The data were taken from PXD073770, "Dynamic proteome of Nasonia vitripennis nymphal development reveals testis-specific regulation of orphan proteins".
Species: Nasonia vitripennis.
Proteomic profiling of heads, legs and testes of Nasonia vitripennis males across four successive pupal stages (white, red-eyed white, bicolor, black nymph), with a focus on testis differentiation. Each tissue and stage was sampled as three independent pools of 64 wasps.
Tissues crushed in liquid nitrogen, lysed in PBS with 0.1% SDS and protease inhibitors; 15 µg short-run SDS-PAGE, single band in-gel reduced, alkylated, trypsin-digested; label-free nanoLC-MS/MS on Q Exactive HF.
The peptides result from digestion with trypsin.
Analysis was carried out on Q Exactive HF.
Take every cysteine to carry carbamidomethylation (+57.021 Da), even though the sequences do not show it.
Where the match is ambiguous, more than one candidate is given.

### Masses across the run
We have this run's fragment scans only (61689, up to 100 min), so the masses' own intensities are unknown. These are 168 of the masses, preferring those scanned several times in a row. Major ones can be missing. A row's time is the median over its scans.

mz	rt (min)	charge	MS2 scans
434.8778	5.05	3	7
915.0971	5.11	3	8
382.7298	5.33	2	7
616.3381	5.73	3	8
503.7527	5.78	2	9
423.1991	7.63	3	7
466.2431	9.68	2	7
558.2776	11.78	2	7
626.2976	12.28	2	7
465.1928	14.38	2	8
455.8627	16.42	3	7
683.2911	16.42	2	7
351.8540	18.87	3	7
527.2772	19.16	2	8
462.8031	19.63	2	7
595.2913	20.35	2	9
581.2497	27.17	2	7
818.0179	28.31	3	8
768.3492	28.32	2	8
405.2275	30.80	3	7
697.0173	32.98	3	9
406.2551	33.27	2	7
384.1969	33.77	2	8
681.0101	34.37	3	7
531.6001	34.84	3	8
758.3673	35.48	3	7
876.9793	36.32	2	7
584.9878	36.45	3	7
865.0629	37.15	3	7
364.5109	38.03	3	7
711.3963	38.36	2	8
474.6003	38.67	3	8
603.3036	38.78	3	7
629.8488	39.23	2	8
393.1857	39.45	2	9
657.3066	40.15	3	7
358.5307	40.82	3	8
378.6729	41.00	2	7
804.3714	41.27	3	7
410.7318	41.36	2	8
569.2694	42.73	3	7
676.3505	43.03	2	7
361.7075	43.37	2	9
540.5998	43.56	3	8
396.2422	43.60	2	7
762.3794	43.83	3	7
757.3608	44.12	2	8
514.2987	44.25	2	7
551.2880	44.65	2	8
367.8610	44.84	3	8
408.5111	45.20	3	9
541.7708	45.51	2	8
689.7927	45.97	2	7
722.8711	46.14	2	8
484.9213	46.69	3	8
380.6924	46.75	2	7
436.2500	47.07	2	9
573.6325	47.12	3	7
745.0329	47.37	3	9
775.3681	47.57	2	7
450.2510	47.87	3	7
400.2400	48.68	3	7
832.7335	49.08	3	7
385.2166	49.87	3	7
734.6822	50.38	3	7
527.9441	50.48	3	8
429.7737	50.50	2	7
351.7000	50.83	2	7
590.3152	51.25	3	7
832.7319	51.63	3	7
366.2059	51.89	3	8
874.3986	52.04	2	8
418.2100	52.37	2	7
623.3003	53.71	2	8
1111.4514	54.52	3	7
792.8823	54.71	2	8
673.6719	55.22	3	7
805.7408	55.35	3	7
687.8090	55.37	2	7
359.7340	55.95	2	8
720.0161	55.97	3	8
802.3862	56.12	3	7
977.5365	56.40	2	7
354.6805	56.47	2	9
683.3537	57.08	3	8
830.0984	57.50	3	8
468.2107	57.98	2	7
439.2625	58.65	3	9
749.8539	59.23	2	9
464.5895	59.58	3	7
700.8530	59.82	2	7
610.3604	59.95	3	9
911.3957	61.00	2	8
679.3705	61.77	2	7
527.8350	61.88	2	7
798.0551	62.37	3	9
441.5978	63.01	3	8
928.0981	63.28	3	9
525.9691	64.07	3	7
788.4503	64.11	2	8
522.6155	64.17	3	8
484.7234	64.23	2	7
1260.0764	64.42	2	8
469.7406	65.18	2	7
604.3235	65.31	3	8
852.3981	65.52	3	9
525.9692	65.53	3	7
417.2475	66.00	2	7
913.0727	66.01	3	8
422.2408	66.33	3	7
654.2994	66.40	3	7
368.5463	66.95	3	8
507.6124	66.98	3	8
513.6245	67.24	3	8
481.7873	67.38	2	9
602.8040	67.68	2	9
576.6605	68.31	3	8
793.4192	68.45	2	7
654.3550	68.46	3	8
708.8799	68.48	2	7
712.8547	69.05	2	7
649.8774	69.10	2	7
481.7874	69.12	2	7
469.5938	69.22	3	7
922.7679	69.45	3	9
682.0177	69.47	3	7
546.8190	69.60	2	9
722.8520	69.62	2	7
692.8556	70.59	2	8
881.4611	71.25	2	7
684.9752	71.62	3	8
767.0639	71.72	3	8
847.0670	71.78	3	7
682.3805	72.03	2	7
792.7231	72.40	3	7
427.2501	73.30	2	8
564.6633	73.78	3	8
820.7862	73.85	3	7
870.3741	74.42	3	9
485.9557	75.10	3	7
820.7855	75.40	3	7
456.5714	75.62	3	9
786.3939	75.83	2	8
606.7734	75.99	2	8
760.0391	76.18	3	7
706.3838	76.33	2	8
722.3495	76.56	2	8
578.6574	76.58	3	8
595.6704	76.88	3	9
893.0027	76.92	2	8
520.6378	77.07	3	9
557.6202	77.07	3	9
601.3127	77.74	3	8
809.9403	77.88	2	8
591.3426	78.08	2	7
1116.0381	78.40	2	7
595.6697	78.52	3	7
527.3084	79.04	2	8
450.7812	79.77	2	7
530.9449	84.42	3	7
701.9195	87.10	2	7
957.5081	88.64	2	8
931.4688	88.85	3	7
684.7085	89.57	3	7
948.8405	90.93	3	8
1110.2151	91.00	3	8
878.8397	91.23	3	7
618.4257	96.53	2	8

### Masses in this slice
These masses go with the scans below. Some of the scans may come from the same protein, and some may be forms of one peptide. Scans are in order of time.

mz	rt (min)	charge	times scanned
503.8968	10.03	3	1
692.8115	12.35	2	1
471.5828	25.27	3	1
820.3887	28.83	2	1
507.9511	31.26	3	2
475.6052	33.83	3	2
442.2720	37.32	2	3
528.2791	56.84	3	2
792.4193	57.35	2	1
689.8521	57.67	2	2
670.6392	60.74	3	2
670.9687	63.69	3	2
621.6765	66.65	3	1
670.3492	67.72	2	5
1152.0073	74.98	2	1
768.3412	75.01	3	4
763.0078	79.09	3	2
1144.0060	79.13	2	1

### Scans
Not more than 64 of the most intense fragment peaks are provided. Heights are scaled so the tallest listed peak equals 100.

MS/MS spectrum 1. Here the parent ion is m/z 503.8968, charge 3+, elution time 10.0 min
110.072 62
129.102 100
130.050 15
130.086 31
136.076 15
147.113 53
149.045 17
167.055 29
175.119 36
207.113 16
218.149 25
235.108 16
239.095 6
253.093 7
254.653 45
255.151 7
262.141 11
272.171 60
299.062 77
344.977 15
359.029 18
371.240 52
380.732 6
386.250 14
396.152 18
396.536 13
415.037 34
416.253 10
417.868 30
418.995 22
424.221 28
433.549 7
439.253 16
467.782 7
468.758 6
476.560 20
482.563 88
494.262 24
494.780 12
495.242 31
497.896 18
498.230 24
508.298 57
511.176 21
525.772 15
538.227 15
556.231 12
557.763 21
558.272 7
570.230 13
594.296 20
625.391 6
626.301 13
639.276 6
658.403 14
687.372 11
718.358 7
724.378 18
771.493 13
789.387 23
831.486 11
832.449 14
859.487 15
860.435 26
Match: EELEAEFREDDK (35%)
Protein: Uncharacterized protein (A0A7M7G9X5), if the peptide is right
Peak assignments:
y1+ +K	147.113
y2+ +D	262.141
y10++	626.301
y10+++	417.868
y1-H2O+	129.102
y1-NH3+	130.086
p-H2O+++	497.896
p-H2O+++ iso1	498.230

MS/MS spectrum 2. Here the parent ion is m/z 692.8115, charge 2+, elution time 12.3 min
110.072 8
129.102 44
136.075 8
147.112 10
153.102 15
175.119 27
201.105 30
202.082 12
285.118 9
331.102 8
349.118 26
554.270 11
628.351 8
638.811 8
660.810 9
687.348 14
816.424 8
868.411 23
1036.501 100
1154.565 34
Match: NSM[+15.9949]PASSYQQQK (90%)
Protein: RNA-binding protein Luc7-like 2 (A0A7M7G6N2)
Peak assignments:
y1+ +K	147.112
y7+	868.411
y9+ +PA	1036.501
b2+ +NS	202.082
b3+ +M[+15.9949]	349.118
y1-H2O+	129.102
b3-CH4SO+	285.118
b3-H2O+	331.102
p-CH4SO++	660.810
immonium Y	136.075

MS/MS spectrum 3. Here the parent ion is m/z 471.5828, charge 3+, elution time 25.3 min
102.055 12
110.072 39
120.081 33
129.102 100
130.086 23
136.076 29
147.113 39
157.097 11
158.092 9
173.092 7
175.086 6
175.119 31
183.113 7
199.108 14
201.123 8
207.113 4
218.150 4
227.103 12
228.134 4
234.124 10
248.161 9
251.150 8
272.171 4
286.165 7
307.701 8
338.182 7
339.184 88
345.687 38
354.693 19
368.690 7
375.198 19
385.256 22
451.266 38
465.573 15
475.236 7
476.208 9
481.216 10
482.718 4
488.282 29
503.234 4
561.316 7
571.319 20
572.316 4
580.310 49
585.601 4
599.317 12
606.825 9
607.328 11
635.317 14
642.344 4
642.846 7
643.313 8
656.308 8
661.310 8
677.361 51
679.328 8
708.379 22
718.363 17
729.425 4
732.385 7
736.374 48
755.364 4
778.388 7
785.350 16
Match: EALREHPELYR (99%)
Protein: CUB domain-containing protein (103315494, A0A7M7H7Q8)
Peak assignments:
y1+ +R	175.119
y2+ +Y	338.182
y3+ +L	451.266
y4+ +E	580.310
y5+ +P	677.361
y5++	339.184
y9++	606.825
y10++ +A	642.344
b5+	599.317
b6+ +H	736.374
b6++	368.690
y1-NH3+	158.092
b6-H2O+	718.363
a1+	102.055
a2+	173.092
a5+	571.319
a6+	708.379
p-H2O+++	465.573
internal PE-CO	199.108
internal PE	227.103
immonium H	110.072
immonium Y	136.076
y9++ iso1	607.328

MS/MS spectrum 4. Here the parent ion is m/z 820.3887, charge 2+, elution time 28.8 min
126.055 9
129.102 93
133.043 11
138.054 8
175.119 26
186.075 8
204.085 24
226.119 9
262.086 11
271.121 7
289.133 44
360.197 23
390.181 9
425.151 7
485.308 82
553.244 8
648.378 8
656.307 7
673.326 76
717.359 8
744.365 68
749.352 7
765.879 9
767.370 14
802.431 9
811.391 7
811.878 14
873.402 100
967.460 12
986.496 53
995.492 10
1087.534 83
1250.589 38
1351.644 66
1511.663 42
Match: KCTYTIEAPSEGQR (99%)
Protein: CUB domain-containing protein (103315494, A0A7M7H7Q8)
Peak assignments:
y1+ +R	175.119
y3+ +GQ	360.197
y6+ +PSE	673.326
y7+ +A	744.365
y8+ +E	873.402
y9+ +I	986.496
y10+ +T	1087.534
y11+ +Y	1250.589
y12+ +T	1351.644
y13+ +C	1511.663
b2+ +KC	289.133
b3+ +T	390.181
b4+ +Y	553.244
b6+ +TI	767.370
b8+ +EA	967.460
y6-NH3+	656.307
b2-H2O+	271.121
b6-H2O+	749.352
p-H2O++	811.391
p-NH3++	811.878
internal CT	262.086
internal CTY	425.151
immonium C(cam)	133.043

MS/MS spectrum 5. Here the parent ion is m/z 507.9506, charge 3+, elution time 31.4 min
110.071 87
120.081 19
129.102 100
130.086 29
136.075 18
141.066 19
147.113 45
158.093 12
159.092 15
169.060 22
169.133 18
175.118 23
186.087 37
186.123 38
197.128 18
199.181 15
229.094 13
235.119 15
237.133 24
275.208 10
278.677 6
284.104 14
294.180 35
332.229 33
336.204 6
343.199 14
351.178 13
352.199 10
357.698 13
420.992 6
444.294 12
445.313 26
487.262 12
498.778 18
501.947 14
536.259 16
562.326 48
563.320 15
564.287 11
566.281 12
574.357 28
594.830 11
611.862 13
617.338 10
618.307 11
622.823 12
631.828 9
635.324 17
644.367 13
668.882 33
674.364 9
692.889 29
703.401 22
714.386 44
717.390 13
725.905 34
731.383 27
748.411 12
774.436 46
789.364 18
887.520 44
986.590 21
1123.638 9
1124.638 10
Match: ANNVHVLAEEIGKK (99%)
Protein: RNA-binding protein Luc7-like 2 (A0A7M7G6N2)
Peak assignments:
y1+ +K	147.113
y2+ +K	275.208
y3+ +G	332.229
y4+ +I	445.313
y5+ +E	574.357
y6+ +E	703.401
y6++	352.199
y7+ +A	774.436
y8+ +L	887.520
y9+ +V	986.590
y10+ +H	1123.638
y10++	562.326
y11++ +V	611.862
y12++ +N	668.882
y13++ +N	725.905
b2+ +AN	186.087
b5+ +NVH	536.259
b6+ +V	635.324
b7+ +L	748.411
y1-H2O+	129.102
y1-NH3+	130.086
y5-H2O++	278.677
y6-H2O++	343.199
y13-NH3++	717.390
b2-NH3+	169.060
b6-NH3+	618.307
b7-NH3+	731.383
a2+	158.093
p-H2O+++	501.947
internal GK	186.123
internal NN	229.094
internal VH	237.133
internal VHV	336.204
internal NVH	351.178
immonium H	110.071
y10+ iso1	1124.638

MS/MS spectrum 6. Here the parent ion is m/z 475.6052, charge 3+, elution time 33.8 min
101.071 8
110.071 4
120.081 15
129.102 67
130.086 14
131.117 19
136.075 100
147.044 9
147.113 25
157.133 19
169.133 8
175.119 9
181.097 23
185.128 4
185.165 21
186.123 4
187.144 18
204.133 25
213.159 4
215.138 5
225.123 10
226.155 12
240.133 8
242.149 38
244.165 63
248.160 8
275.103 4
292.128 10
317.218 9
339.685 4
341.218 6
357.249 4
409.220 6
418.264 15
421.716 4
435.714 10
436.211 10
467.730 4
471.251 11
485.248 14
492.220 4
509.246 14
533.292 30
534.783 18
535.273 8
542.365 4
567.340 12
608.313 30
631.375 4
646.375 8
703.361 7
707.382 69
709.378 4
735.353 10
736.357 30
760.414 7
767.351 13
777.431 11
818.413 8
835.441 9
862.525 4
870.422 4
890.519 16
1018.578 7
Match: YQLDRGHVVIPK (99%)
Protein: NADP-dependent oxidoreductase domain-containing protein (A0A7M6UVA9)
Peak assignments:
y1+ +K	147.113
y2+ +P	244.165
y3+ +I	357.249
y10++	567.340
y11++ +Q	631.375
b2+ +YQ	292.128
b7+	870.422
b7++	435.714
b8++ +V	485.248
b9++ +V	534.783
y1-H2O+	129.102
y1-NH3+	130.086
y2-H2O+	226.155
b2-NH3+	275.103
immonium Q	101.071
immonium H	110.071
immonium Y	136.075
b7++ iso1	436.211
Probable second peptide in the scan: QKFNM[+15.9949]NLDTLGK (3+), giving y2+ 204.133, y3+ 317.218, y4+ 418.264, y5+ 533.292, y6+ 646.375, y7+ 760.414

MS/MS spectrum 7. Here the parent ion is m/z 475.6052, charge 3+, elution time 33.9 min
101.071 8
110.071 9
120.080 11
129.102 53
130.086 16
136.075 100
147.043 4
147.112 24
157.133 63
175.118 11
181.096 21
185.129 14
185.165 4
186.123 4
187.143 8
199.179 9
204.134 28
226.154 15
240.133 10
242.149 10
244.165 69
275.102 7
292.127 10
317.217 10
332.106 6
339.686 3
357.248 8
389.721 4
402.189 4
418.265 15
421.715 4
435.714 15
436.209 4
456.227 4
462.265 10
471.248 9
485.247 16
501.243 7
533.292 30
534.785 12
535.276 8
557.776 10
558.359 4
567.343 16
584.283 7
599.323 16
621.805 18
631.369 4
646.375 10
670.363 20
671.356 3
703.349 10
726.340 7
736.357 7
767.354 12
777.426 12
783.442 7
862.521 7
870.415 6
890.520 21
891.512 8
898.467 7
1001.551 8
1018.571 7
Same precursor as scan 6 and at about the same time. Shared peaks include that scan's b7++, b8++, b9++, y1+, y2+, y3+, y10++ and y11++.
Match: YQLDRGHVVIPK (99%)
Protein: NADP-dependent oxidoreductase domain-containing protein (A0A7M6UVA9)
Peak assignments:
y1+ +K	147.112
y2+ +P	244.165
y3+ +I	357.248
y10++	567.343
y11++ +Q	631.369
b2+ +YQ	292.127
b7+	870.415
b7++	435.714
b8++ +V	485.247
b9++ +V	534.785
y1-H2O+	129.102
y1-NH3+	130.086
y2-H2O+	226.154
b2-NH3+	275.102
immonium Q	101.071
immonium H	110.071
immonium Y	136.075
Probable second peptide in the scan: QKFNM[+15.9949]NLDTLGK (3+), giving y2+ 204.134, y3+ 317.217, y4+ 418.265, y5+ 533.292, y6+ 646.375

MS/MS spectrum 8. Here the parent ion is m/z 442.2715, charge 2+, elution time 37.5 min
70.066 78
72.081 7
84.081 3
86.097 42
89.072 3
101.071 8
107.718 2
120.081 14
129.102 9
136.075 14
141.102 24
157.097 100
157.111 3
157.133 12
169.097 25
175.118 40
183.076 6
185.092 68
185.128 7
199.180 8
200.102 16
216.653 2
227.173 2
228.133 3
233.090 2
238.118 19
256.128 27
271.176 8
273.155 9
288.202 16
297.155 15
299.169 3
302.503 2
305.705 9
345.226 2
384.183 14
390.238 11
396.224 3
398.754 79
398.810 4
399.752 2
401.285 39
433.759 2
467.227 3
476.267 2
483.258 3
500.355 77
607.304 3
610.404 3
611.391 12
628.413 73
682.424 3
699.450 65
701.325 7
Match: SPAQVLIR (99%)
Protein: NADP-dependent oxidoreductase domain-containing protein (A0A7M6UVA9)
Peak assignments:
y1+ +R	175.118
y2+ +I	288.202
y3+ +L	401.285
y4+ +V	500.355
y5+ +Q	628.413
y6+ +A	699.450
y7++ +P	398.754
b2+ +SP	185.092
b3+ +A	256.128
b4+ +Q	384.183
b5+ +V	483.258
y2-NH3+	271.176
y5-NH3+	611.391
y6-NH3+	682.424
y7-NH3++	390.238
b3-H2O+	238.118
a2+	157.097
a3+	228.133
p-NH3++	433.759
internal PA-CO	141.102
internal PA	169.097
internal LI-CO	199.180
internal AQ	200.102
internal LI	227.173
internal PAQ	297.155
internal AQV	299.169
internal PAQV	396.224
immonium P	70.066
immonium V	72.081
immonium L/I	86.097
immonium Q	101.071

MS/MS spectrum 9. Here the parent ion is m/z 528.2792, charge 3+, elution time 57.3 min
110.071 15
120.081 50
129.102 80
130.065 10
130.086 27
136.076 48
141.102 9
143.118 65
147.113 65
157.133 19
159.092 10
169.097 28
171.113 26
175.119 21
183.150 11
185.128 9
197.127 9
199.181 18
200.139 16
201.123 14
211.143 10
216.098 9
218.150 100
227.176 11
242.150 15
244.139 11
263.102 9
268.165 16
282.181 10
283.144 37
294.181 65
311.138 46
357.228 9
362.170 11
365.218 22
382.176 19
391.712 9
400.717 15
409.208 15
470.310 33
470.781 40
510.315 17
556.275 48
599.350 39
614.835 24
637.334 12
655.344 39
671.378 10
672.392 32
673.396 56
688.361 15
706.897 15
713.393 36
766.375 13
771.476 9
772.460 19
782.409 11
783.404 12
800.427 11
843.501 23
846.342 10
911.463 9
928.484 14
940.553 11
Match: SRILENSQVFDFK (99%)
Protein: NADP-dependent oxidoreductase domain-containing protein (A0A7M6UVA9)
Peak assignments:
y1+ +K	147.113
y2+ +F	294.181
y3+ +D	409.208
y4+ +F	556.275
y5+ +V	655.344
y6+ +Q	783.404
b2+ +SR	244.139
b3+ +I	357.228
b4+ +L	470.310
b5+ +E	599.350
b6+ +N	713.393
b7+ +S	800.427
b7++	400.717
b8+ +Q	928.484
y1-H2O+	129.102
y1-NH3+	130.086
y5-H2O+	637.334
y6-NH3+	766.375
b7-H2O+	782.409
b7-H2O++	391.712
b8-NH3+	911.463
internal VFD	362.170
immonium F	120.081

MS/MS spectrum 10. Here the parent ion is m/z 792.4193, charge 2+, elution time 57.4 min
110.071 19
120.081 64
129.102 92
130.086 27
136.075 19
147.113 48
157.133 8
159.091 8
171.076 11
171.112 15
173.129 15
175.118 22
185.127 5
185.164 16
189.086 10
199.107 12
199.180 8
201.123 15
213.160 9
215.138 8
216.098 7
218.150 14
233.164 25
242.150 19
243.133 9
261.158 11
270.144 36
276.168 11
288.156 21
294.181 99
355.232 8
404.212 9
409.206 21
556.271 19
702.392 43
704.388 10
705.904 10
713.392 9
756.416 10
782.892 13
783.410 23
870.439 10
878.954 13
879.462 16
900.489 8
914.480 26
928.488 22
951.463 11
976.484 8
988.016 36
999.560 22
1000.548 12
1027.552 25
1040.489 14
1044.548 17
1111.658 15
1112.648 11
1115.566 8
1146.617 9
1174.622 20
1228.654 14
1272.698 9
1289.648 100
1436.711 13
Match: SRILENSQVFDFK as its M+1 isotope (98%)
Protein: NADP-dependent oxidoreductase domain-containing protein (A0A7M6UVA9)
Peak assignments:
y1+ +K	147.113
y2+ +F	294.181
y3+ +D	409.206
y4+ +F	556.271
y6+ +QV	783.410
y7+ +S	870.439
b6+	713.392
b8+ +SQ	928.488
b9+ +V	1027.552
b10+ +F	1174.622
b11+ +D	1289.648
b12+ +F	1436.711
y1-H2O+	129.102
y1-NH3+	130.086
y2-H2O+	276.168
a8+	900.489
a9+	999.560
immonium F	120.081

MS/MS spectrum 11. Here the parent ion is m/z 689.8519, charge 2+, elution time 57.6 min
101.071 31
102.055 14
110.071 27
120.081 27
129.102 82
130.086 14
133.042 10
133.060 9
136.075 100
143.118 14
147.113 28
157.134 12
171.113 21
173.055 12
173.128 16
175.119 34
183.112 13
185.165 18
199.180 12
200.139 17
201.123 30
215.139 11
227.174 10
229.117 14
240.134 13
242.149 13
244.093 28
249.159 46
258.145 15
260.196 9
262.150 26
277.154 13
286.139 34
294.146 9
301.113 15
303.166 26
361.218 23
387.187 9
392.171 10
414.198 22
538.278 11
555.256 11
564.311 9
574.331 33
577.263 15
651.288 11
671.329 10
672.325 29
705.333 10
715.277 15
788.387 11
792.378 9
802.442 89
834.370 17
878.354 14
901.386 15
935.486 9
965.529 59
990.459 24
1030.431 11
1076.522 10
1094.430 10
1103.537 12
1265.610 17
Match: LGDQYLDNVVSR (99%)
Protein: CUB domain-containing protein (103315494, A0A7M7H7Q8)
Peak assignments:
y1+ +R	175.119
y2+ +S	262.150
y3+ +V	361.218
y5+ +NV	574.331
y7+ +LD	802.442
y11+	1265.610
b2+ +LG	171.113
b3+ +D	286.139
b4+ +Q	414.198
b5+ +Y	577.263
y9-H2O++	538.278
a2+	143.118
a3+	258.145
internal GDQ	301.113
immonium Q	101.071
immonium Y	136.075

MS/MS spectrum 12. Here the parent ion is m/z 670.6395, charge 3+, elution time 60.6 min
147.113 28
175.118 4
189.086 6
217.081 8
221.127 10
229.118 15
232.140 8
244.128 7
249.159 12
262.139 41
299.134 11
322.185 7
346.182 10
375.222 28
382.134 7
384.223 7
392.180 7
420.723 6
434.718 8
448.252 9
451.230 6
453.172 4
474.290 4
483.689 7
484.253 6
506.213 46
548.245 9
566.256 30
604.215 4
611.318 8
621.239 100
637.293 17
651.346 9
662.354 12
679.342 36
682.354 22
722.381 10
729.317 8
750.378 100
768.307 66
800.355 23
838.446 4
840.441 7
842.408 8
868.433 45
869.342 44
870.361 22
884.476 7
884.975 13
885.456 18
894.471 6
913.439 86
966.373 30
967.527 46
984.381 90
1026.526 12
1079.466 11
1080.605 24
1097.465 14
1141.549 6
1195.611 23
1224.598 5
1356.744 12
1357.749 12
Match: LAHEDIAYIDTFDCNGR (99%)
Protein: NADP-dependent oxidoreductase domain-containing protein (A0A7M6UVA9)
Peak assignments:
y1+ +R	175.118
y2+ +G	232.140
y3+ +N	346.182
y4+ +C	506.213
y5+ +D	621.239
y6+ +F	768.307
y8+ +DT	984.381
y9+ +I	1097.465
b3+ +LAH	322.185
b4+ +E	451.230
b5+ +D	566.256
b6+ +I	679.342
b7+ +A	750.378
b8+ +Y	913.439
b9+ +I	1026.526
b10+ +D	1141.549
y5-NH3+	604.215
y8-H2O+	966.373
y8-H2O++	483.689
y9-H2O+	1079.466
b5-H2O+	548.245
b11-H2O+	1224.598
a6+	651.346
a7+	722.381
internal DT-CO	189.086
internal DT	217.081
internal DI	229.118
internal HED	382.134
internal YID	392.180
internal AHED	453.172

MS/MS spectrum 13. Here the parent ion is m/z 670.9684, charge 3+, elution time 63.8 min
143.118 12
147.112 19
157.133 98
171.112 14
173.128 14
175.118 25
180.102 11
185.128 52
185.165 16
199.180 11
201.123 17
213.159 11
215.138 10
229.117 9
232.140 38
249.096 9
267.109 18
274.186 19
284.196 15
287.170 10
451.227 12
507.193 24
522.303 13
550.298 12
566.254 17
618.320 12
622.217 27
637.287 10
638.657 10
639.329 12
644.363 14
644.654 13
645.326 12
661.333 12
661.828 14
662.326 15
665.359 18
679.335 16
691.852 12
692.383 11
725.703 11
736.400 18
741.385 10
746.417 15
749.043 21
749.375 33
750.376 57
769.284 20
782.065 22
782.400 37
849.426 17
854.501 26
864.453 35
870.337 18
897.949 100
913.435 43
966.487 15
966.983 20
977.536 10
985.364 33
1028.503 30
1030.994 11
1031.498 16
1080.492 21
Against scan 12, this peptide measures about 0.99 Da heavier. Shared peaks include scan 12's b4+, b5+, b6+, b7+, b8+, y1+ and y2+. Shifted by that mass: scan 12's y4+ to 507.193, y5+ to 622.217, y6+ to 769.284, y8+ to 985.364.
Match: LAHEDIAYIDTFDCN[+0.9840]GR (99%)
Protein: NADP-dependent oxidoreductase domain-containing protein (A0A7M6UVA9)
Peak assignments:
y1+ +R	175.118
y2+ +G	232.140
y4+ +CN[+0.9840]	507.193
y5+ +D	622.217
y6+ +F	769.284
y7+ +T	870.337
y8+ +D	985.364
b2+ +LA	185.128
b4+ +HE	451.227
b5+ +D	566.254
b6+ +I	679.335
b7+ +A	750.376
b8+ +Y	913.435
b6-H2O+	661.333
a2+	157.133

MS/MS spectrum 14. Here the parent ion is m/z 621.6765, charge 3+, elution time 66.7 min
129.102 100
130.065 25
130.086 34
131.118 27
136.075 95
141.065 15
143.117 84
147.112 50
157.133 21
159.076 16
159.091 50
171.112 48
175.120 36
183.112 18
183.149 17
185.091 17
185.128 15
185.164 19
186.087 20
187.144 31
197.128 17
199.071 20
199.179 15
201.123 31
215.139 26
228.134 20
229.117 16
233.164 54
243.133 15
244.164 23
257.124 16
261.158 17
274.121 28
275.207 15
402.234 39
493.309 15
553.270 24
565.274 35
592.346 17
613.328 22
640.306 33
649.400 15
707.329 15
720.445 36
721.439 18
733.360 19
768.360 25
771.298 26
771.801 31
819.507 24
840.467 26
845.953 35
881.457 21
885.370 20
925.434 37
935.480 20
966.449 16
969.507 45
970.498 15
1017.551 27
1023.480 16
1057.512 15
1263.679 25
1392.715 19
Match: unknown

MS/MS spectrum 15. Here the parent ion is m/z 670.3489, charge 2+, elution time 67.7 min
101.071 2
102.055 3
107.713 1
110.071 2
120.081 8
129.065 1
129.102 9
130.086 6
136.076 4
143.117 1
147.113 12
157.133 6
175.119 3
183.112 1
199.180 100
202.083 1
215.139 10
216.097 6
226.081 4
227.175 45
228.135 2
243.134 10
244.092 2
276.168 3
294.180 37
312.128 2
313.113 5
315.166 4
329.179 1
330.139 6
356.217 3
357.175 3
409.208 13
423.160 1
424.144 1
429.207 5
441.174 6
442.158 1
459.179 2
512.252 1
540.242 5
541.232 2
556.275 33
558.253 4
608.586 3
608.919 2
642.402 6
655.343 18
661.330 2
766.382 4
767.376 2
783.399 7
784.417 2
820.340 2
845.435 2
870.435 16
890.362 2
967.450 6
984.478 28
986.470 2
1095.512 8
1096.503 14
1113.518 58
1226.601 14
Compared with scan 9, the neutral mass is about 243.13 Da lighter. Shared peaks include scan 9's y1+, y2+, y3+, y4+, y5+ and y6+. Shifted by that mass: scan 9's b4+ to 227.175 (b2+ here), b5+ to 356.217 (b3+ here).
Match: ILENSQVFDFK (99%)
Protein: NADP-dependent oxidoreductase domain-containing protein (A0A7M6UVA9)
Peak assignments:
y1+ +K	147.113
y2+ +F	294.180
y3+ +D	409.208
y4+ +F	556.275
y5+ +V	655.343
y6+ +Q	783.399
y7+ +S	870.435
y8+ +N	984.478
y9+ +E	1113.518
y10+ +L	1226.601
b2+ +IL	227.175
b3+ +E	356.217
b7+	784.417
y1-H2O+	129.102
y1-NH3+	130.086
y2-H2O+	276.168
y6-NH3+	766.382
y8-NH3+	967.450
y9-H2O+	1095.512
a2+	199.180
internal NS	202.083
internal LE-CO	215.139
internal SQ	216.097
internal EN-H2O	226.081
internal QV	228.135
internal LE	243.134
internal EN	244.092
internal NSQ-H2O	312.128
internal SQV	315.166
internal NSQ	330.139
internal LEN	357.175
internal NSQV	429.207
internal ENSQ	459.179
immonium Q	101.071
immonium E	102.055
immonium F	120.081

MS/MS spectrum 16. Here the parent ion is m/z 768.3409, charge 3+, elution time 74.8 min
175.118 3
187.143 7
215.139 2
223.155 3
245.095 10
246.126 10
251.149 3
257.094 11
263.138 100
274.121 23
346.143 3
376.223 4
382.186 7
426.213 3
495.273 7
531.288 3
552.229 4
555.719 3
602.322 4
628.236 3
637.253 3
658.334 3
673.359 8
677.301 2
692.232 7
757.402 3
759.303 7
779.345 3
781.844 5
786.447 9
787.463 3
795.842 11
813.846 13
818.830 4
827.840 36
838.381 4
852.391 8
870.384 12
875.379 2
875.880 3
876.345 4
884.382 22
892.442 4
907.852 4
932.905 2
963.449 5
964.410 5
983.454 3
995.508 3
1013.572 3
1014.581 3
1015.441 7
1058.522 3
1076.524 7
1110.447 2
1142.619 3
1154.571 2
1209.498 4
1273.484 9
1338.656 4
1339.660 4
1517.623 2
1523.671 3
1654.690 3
Match: ICPM[+15.9949]TGCEPSPHYPFHIPF (90%)
Protein: NADP-dependent oxidoreductase domain-containing protein (A0A7M6UVA9)
Peak assignments:
y2+ +PF	263.138
y3+ +I	376.223
y6+ +PFH	757.402
y9+ +PHY	1154.571
y11+ +PS	1338.656
y17++	1015.441
y17+++	677.301
b2+ +IC	274.121
b16++	964.410
y4-H2O+	495.273
y17-CH4SO++	983.454
a2+	246.126
internal PM[+15.9949]T	346.143
internal PFH	382.186
internal PM[+15.9949]TGCE	692.232
y11+ iso1	1339.660

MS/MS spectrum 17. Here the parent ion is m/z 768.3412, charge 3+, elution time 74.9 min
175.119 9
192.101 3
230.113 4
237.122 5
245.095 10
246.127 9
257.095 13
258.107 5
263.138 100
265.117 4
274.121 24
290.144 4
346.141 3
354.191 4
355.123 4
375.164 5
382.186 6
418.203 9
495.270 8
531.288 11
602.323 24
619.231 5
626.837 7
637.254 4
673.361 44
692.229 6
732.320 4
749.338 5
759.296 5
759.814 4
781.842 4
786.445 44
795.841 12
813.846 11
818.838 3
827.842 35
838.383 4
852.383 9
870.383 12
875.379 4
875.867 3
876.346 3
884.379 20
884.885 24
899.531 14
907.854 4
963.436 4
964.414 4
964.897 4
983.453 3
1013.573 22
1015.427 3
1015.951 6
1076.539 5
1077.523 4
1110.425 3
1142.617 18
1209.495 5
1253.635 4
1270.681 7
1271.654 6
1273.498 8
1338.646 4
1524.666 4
Same precursor as scan 16 and at about the same time. The peaks in common include that scan's b2+, b16++, y2+ and y11+.
Match: ICPM[+15.9949]TGCEPSPHYPFHIPF (60%)
Protein: NADP-dependent oxidoreductase domain-containing protein (A0A7M6UVA9), if the peptide is right
Peak assignments:
y2+ +PF	263.138
y11+	1338.646
b2+ +IC	274.121
b16++	964.414
y4-H2O+	495.270
a2+	246.127
internal PM[+15.9949]T	346.141
internal PFH	382.186

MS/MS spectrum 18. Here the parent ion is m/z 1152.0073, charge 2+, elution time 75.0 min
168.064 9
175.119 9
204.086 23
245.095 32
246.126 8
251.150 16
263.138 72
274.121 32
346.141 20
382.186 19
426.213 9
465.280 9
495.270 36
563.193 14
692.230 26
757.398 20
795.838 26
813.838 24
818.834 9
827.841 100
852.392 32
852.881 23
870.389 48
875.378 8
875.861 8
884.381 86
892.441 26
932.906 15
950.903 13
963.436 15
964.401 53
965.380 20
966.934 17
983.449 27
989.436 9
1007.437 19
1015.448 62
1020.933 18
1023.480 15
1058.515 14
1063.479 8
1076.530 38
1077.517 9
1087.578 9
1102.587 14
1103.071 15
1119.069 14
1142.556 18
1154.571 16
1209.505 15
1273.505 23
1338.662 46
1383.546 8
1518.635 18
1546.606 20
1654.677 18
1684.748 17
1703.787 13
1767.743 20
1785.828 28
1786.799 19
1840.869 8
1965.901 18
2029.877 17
Same neutral mass as scan 16, in a different charge state and at about the same time. Shared peaks include scan 16's b2+, b16++, y2+, y6+, y9+, y11+ and y17++.
Match: ICPM[+15.9949]TGCEPSPHYPFHIPF (99%)
Protein: NADP-dependent oxidoreductase domain-containing protein (A0A7M6UVA9)
Peak assignments:
y2+ +PF	263.138
y6+	757.398
y9+ +PHY	1154.571
y11+ +PS	1338.662
y14+ +GCE	1684.748
y15+ +T	1785.828
y16++ +M[+15.9949]	966.934
y17+ +P	2029.877
y17++	1015.448
b2+ +IC	274.121
b12+	1383.546
b13+ +Y	1546.606
b16++ +PFH	964.401
b17++ +I	1020.933
y4-H2O+	495.270
y17-CH4SO+	1965.901
y17-CH4SO++	983.449
a2+	246.126
internal PM[+15.9949]T	346.141
internal PFH	382.186
internal PM[+15.9949]TGC	563.193

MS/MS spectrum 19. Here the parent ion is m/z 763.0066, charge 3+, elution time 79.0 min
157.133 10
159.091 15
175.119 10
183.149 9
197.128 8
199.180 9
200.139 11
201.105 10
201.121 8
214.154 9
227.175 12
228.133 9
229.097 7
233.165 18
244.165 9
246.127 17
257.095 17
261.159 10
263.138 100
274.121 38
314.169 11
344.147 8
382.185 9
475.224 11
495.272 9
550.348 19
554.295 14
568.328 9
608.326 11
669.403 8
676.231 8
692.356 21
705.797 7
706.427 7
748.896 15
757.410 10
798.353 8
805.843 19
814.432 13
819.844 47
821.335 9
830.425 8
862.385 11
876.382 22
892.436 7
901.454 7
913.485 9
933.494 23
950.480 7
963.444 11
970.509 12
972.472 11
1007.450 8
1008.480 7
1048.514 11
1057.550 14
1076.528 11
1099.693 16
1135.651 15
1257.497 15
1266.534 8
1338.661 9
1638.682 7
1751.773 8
Compared with scan 18, the neutral mass is about 16.00 Da lighter. The peaks in common include that scan's b2+, y2+ and y11+. Moved by the same mass, divided by the ion's charge: that scan's y17++ to 1007.450.
Match: ICPMTGCEPSPHYPFHIPF (60%)
Protein: NADP-dependent oxidoreductase domain-containing protein (A0A7M6UVA9), if the peptide is right
Peak assignments:
y2+ +PF	263.138
y11+	1338.661
y17++	1007.450
b2+ +IC	274.121
y4-H2O+	495.272
a2+	246.127
internal PFH	382.185

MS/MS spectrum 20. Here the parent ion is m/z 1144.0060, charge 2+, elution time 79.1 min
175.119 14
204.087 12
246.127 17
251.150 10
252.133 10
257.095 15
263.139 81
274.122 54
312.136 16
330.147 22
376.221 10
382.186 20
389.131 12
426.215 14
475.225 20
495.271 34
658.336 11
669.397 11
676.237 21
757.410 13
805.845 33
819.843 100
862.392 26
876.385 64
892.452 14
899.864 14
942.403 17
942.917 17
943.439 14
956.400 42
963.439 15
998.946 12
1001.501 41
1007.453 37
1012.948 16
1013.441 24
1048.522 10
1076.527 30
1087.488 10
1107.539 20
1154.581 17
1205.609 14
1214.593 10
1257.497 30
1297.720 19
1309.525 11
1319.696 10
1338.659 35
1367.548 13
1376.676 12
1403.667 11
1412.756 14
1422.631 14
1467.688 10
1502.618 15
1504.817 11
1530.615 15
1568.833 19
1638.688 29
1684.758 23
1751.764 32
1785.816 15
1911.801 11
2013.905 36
Relative to scan 18, this peptide measures about 16.00 Da lighter. Shared peaks include scan 18's b2+, y2+, y6+, y9+, y11+, y14+ and y15+. Moved by the same mass, divided by the ion's charge: that scan's b12+ to 1367.548, b13+ to 1530.615, b16++ to 956.400, b17++ to 1012.948, y17+ to 2013.905.
Match: ICPMTGCEPSPHYPFHIPF (99%)
Protein: NADP-dependent oxidoreductase domain-containing protein (A0A7M6UVA9)
Peak assignments:
y2+ +PF	263.139
y3+ +I	376.221
y6+ +PFH	757.410
y9+ +PHY	1154.581
y11+ +PS	1338.659
y12+ +E	1467.688
y14+ +GC	1684.758
y15+ +T	1785.816
y17+ +PM	2013.905
y17++	1007.453
y18++ +C	1087.488
b2+ +IC	274.122
b12+	1367.548
b13+ +Y	1530.615
b16+ +PFH	1911.801
b16++	956.400
b17++ +I	1012.948
y4-H2O+	495.271
a2+	246.127
a13+	1502.618
internal PMT-H2O	312.136
internal PMT	330.147
internal PFH	382.186
internal CPM	389.131
b17++ iso1	1013.441

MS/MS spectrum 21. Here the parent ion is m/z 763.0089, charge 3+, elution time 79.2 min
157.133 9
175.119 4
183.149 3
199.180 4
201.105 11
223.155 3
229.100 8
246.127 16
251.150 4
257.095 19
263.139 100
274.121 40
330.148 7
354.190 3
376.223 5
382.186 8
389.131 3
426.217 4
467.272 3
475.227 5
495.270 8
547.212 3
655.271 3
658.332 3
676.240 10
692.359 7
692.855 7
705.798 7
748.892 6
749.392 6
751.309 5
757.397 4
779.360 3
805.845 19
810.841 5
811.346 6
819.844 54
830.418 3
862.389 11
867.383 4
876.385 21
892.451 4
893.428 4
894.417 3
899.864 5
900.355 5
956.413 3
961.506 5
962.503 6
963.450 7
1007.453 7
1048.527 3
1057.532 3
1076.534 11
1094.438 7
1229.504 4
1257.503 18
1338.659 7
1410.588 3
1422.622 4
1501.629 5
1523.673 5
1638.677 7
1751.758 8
Same neutral mass as scan 20, in a different charge state and at about the same time. Shared peaks include scan 20's b2+, b16++, y2+, y3+, y6+, y11+ and y17++.
Match: ICPMTGCEPSPHYPFHIPF (90%)
Protein: NADP-dependent oxidoreductase domain-containing protein (A0A7M6UVA9)
Peak assignments:
y2+ +PF	263.139
y3+ +I	376.223
y6+ +PFH	757.397
y8+ +HY	1057.532
y11+ +PSP	1338.659
y17++	1007.453
b2+ +IC	274.121
b16++	956.413
y4-H2O+	495.270
a2+	246.127
internal PMT	330.148
internal PFH	382.186
internal CPM	389.131
internal PMTGCE	676.240
internal PHYPFH	779.360

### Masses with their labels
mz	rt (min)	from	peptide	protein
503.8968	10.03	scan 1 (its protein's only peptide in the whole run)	EELEAEFREDDK (only a guess)	Uncharacterized protein (A0A7M7G9X5), if the peptide is right (rests on one peptide)
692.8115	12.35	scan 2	NSM[+15.9949]PASSYQQQK	RNA-binding protein Luc7-like 2 (A0A7M7G6N2)
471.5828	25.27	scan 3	EALREHPELYR	CUB domain-containing protein (A0A7M7H7Q8)
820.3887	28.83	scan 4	KCTYTIEAPSEGQR	CUB domain-containing protein (A0A7M7H7Q8)
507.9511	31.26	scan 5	ANNVHVLAEEIGKK	RNA-binding protein Luc7-like 2 (A0A7M7G6N2)
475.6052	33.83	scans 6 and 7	YQLDRGHVVIPK	NADP-dependent oxidoreductase domain-containing protein (A0A7M6UVA9)
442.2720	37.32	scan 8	SPAQVLIR	NADP-dependent oxidoreductase domain-containing protein (A0A7M6UVA9)
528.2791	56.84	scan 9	SRILENSQVFDFK	NADP-dependent oxidoreductase domain-containing protein (A0A7M6UVA9)
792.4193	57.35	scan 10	SRILENSQVFDFK as its M+1 isotope	NADP-dependent oxidoreductase domain-containing protein (A0A7M6UVA9)
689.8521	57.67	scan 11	LGDQYLDNVVSR	CUB domain-containing protein (A0A7M7H7Q8)
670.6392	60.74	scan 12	LAHEDIAYIDTFDCNGR	NADP-dependent oxidoreductase domain-containing protein (A0A7M6UVA9)
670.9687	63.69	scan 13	LAHEDIAYIDTFDCN[+0.9840]GR	NADP-dependent oxidoreductase domain-containing protein (A0A7M6UVA9)
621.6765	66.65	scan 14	unknown	-
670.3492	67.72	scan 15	ILENSQVFDFK	NADP-dependent oxidoreductase domain-containing protein (A0A7M6UVA9)
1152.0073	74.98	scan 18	ICPM[+15.9949]TGCEPSPHYPFHIPF	NADP-dependent oxidoreductase domain-containing protein (A0A7M6UVA9)
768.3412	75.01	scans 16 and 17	ICPM[+15.9949]TGCEPSPHYPFHIPF	NADP-dependent oxidoreductase domain-containing protein (A0A7M6UVA9)
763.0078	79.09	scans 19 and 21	ICPMTGCEPSPHYPFHIPF	NADP-dependent oxidoreductase domain-containing protein (A0A7M6UVA9)
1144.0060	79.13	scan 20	ICPMTGCEPSPHYPFHIPF	NADP-dependent oxidoreductase domain-containing protein (A0A7M6UVA9)

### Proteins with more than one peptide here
- Scans 2 and 5: 2 peptides of RNA-binding protein Luc7-like 2 (A0A7M7G6N2). These scans cover residues 123-136 and 175-186 of its 342 residues.
- Scans 3, 4 and 11: 3 peptides of CUB domain-containing protein (103315494, A0A7M7H7Q8). These scans cover residues 35-45, 79-92 and 140-151 of its 179 residues.
- Scans 6, 7, 8, 9, 10, 12, 13, 15, 16, 18, 20 and 21: 6 peptides of NADP-dependent oxidoreductase domain-containing protein (A0A7M6UVA9). These scans cover residues 246-265 and 270-318 of its 318 residues. Scans 17 and 19 may belong here too.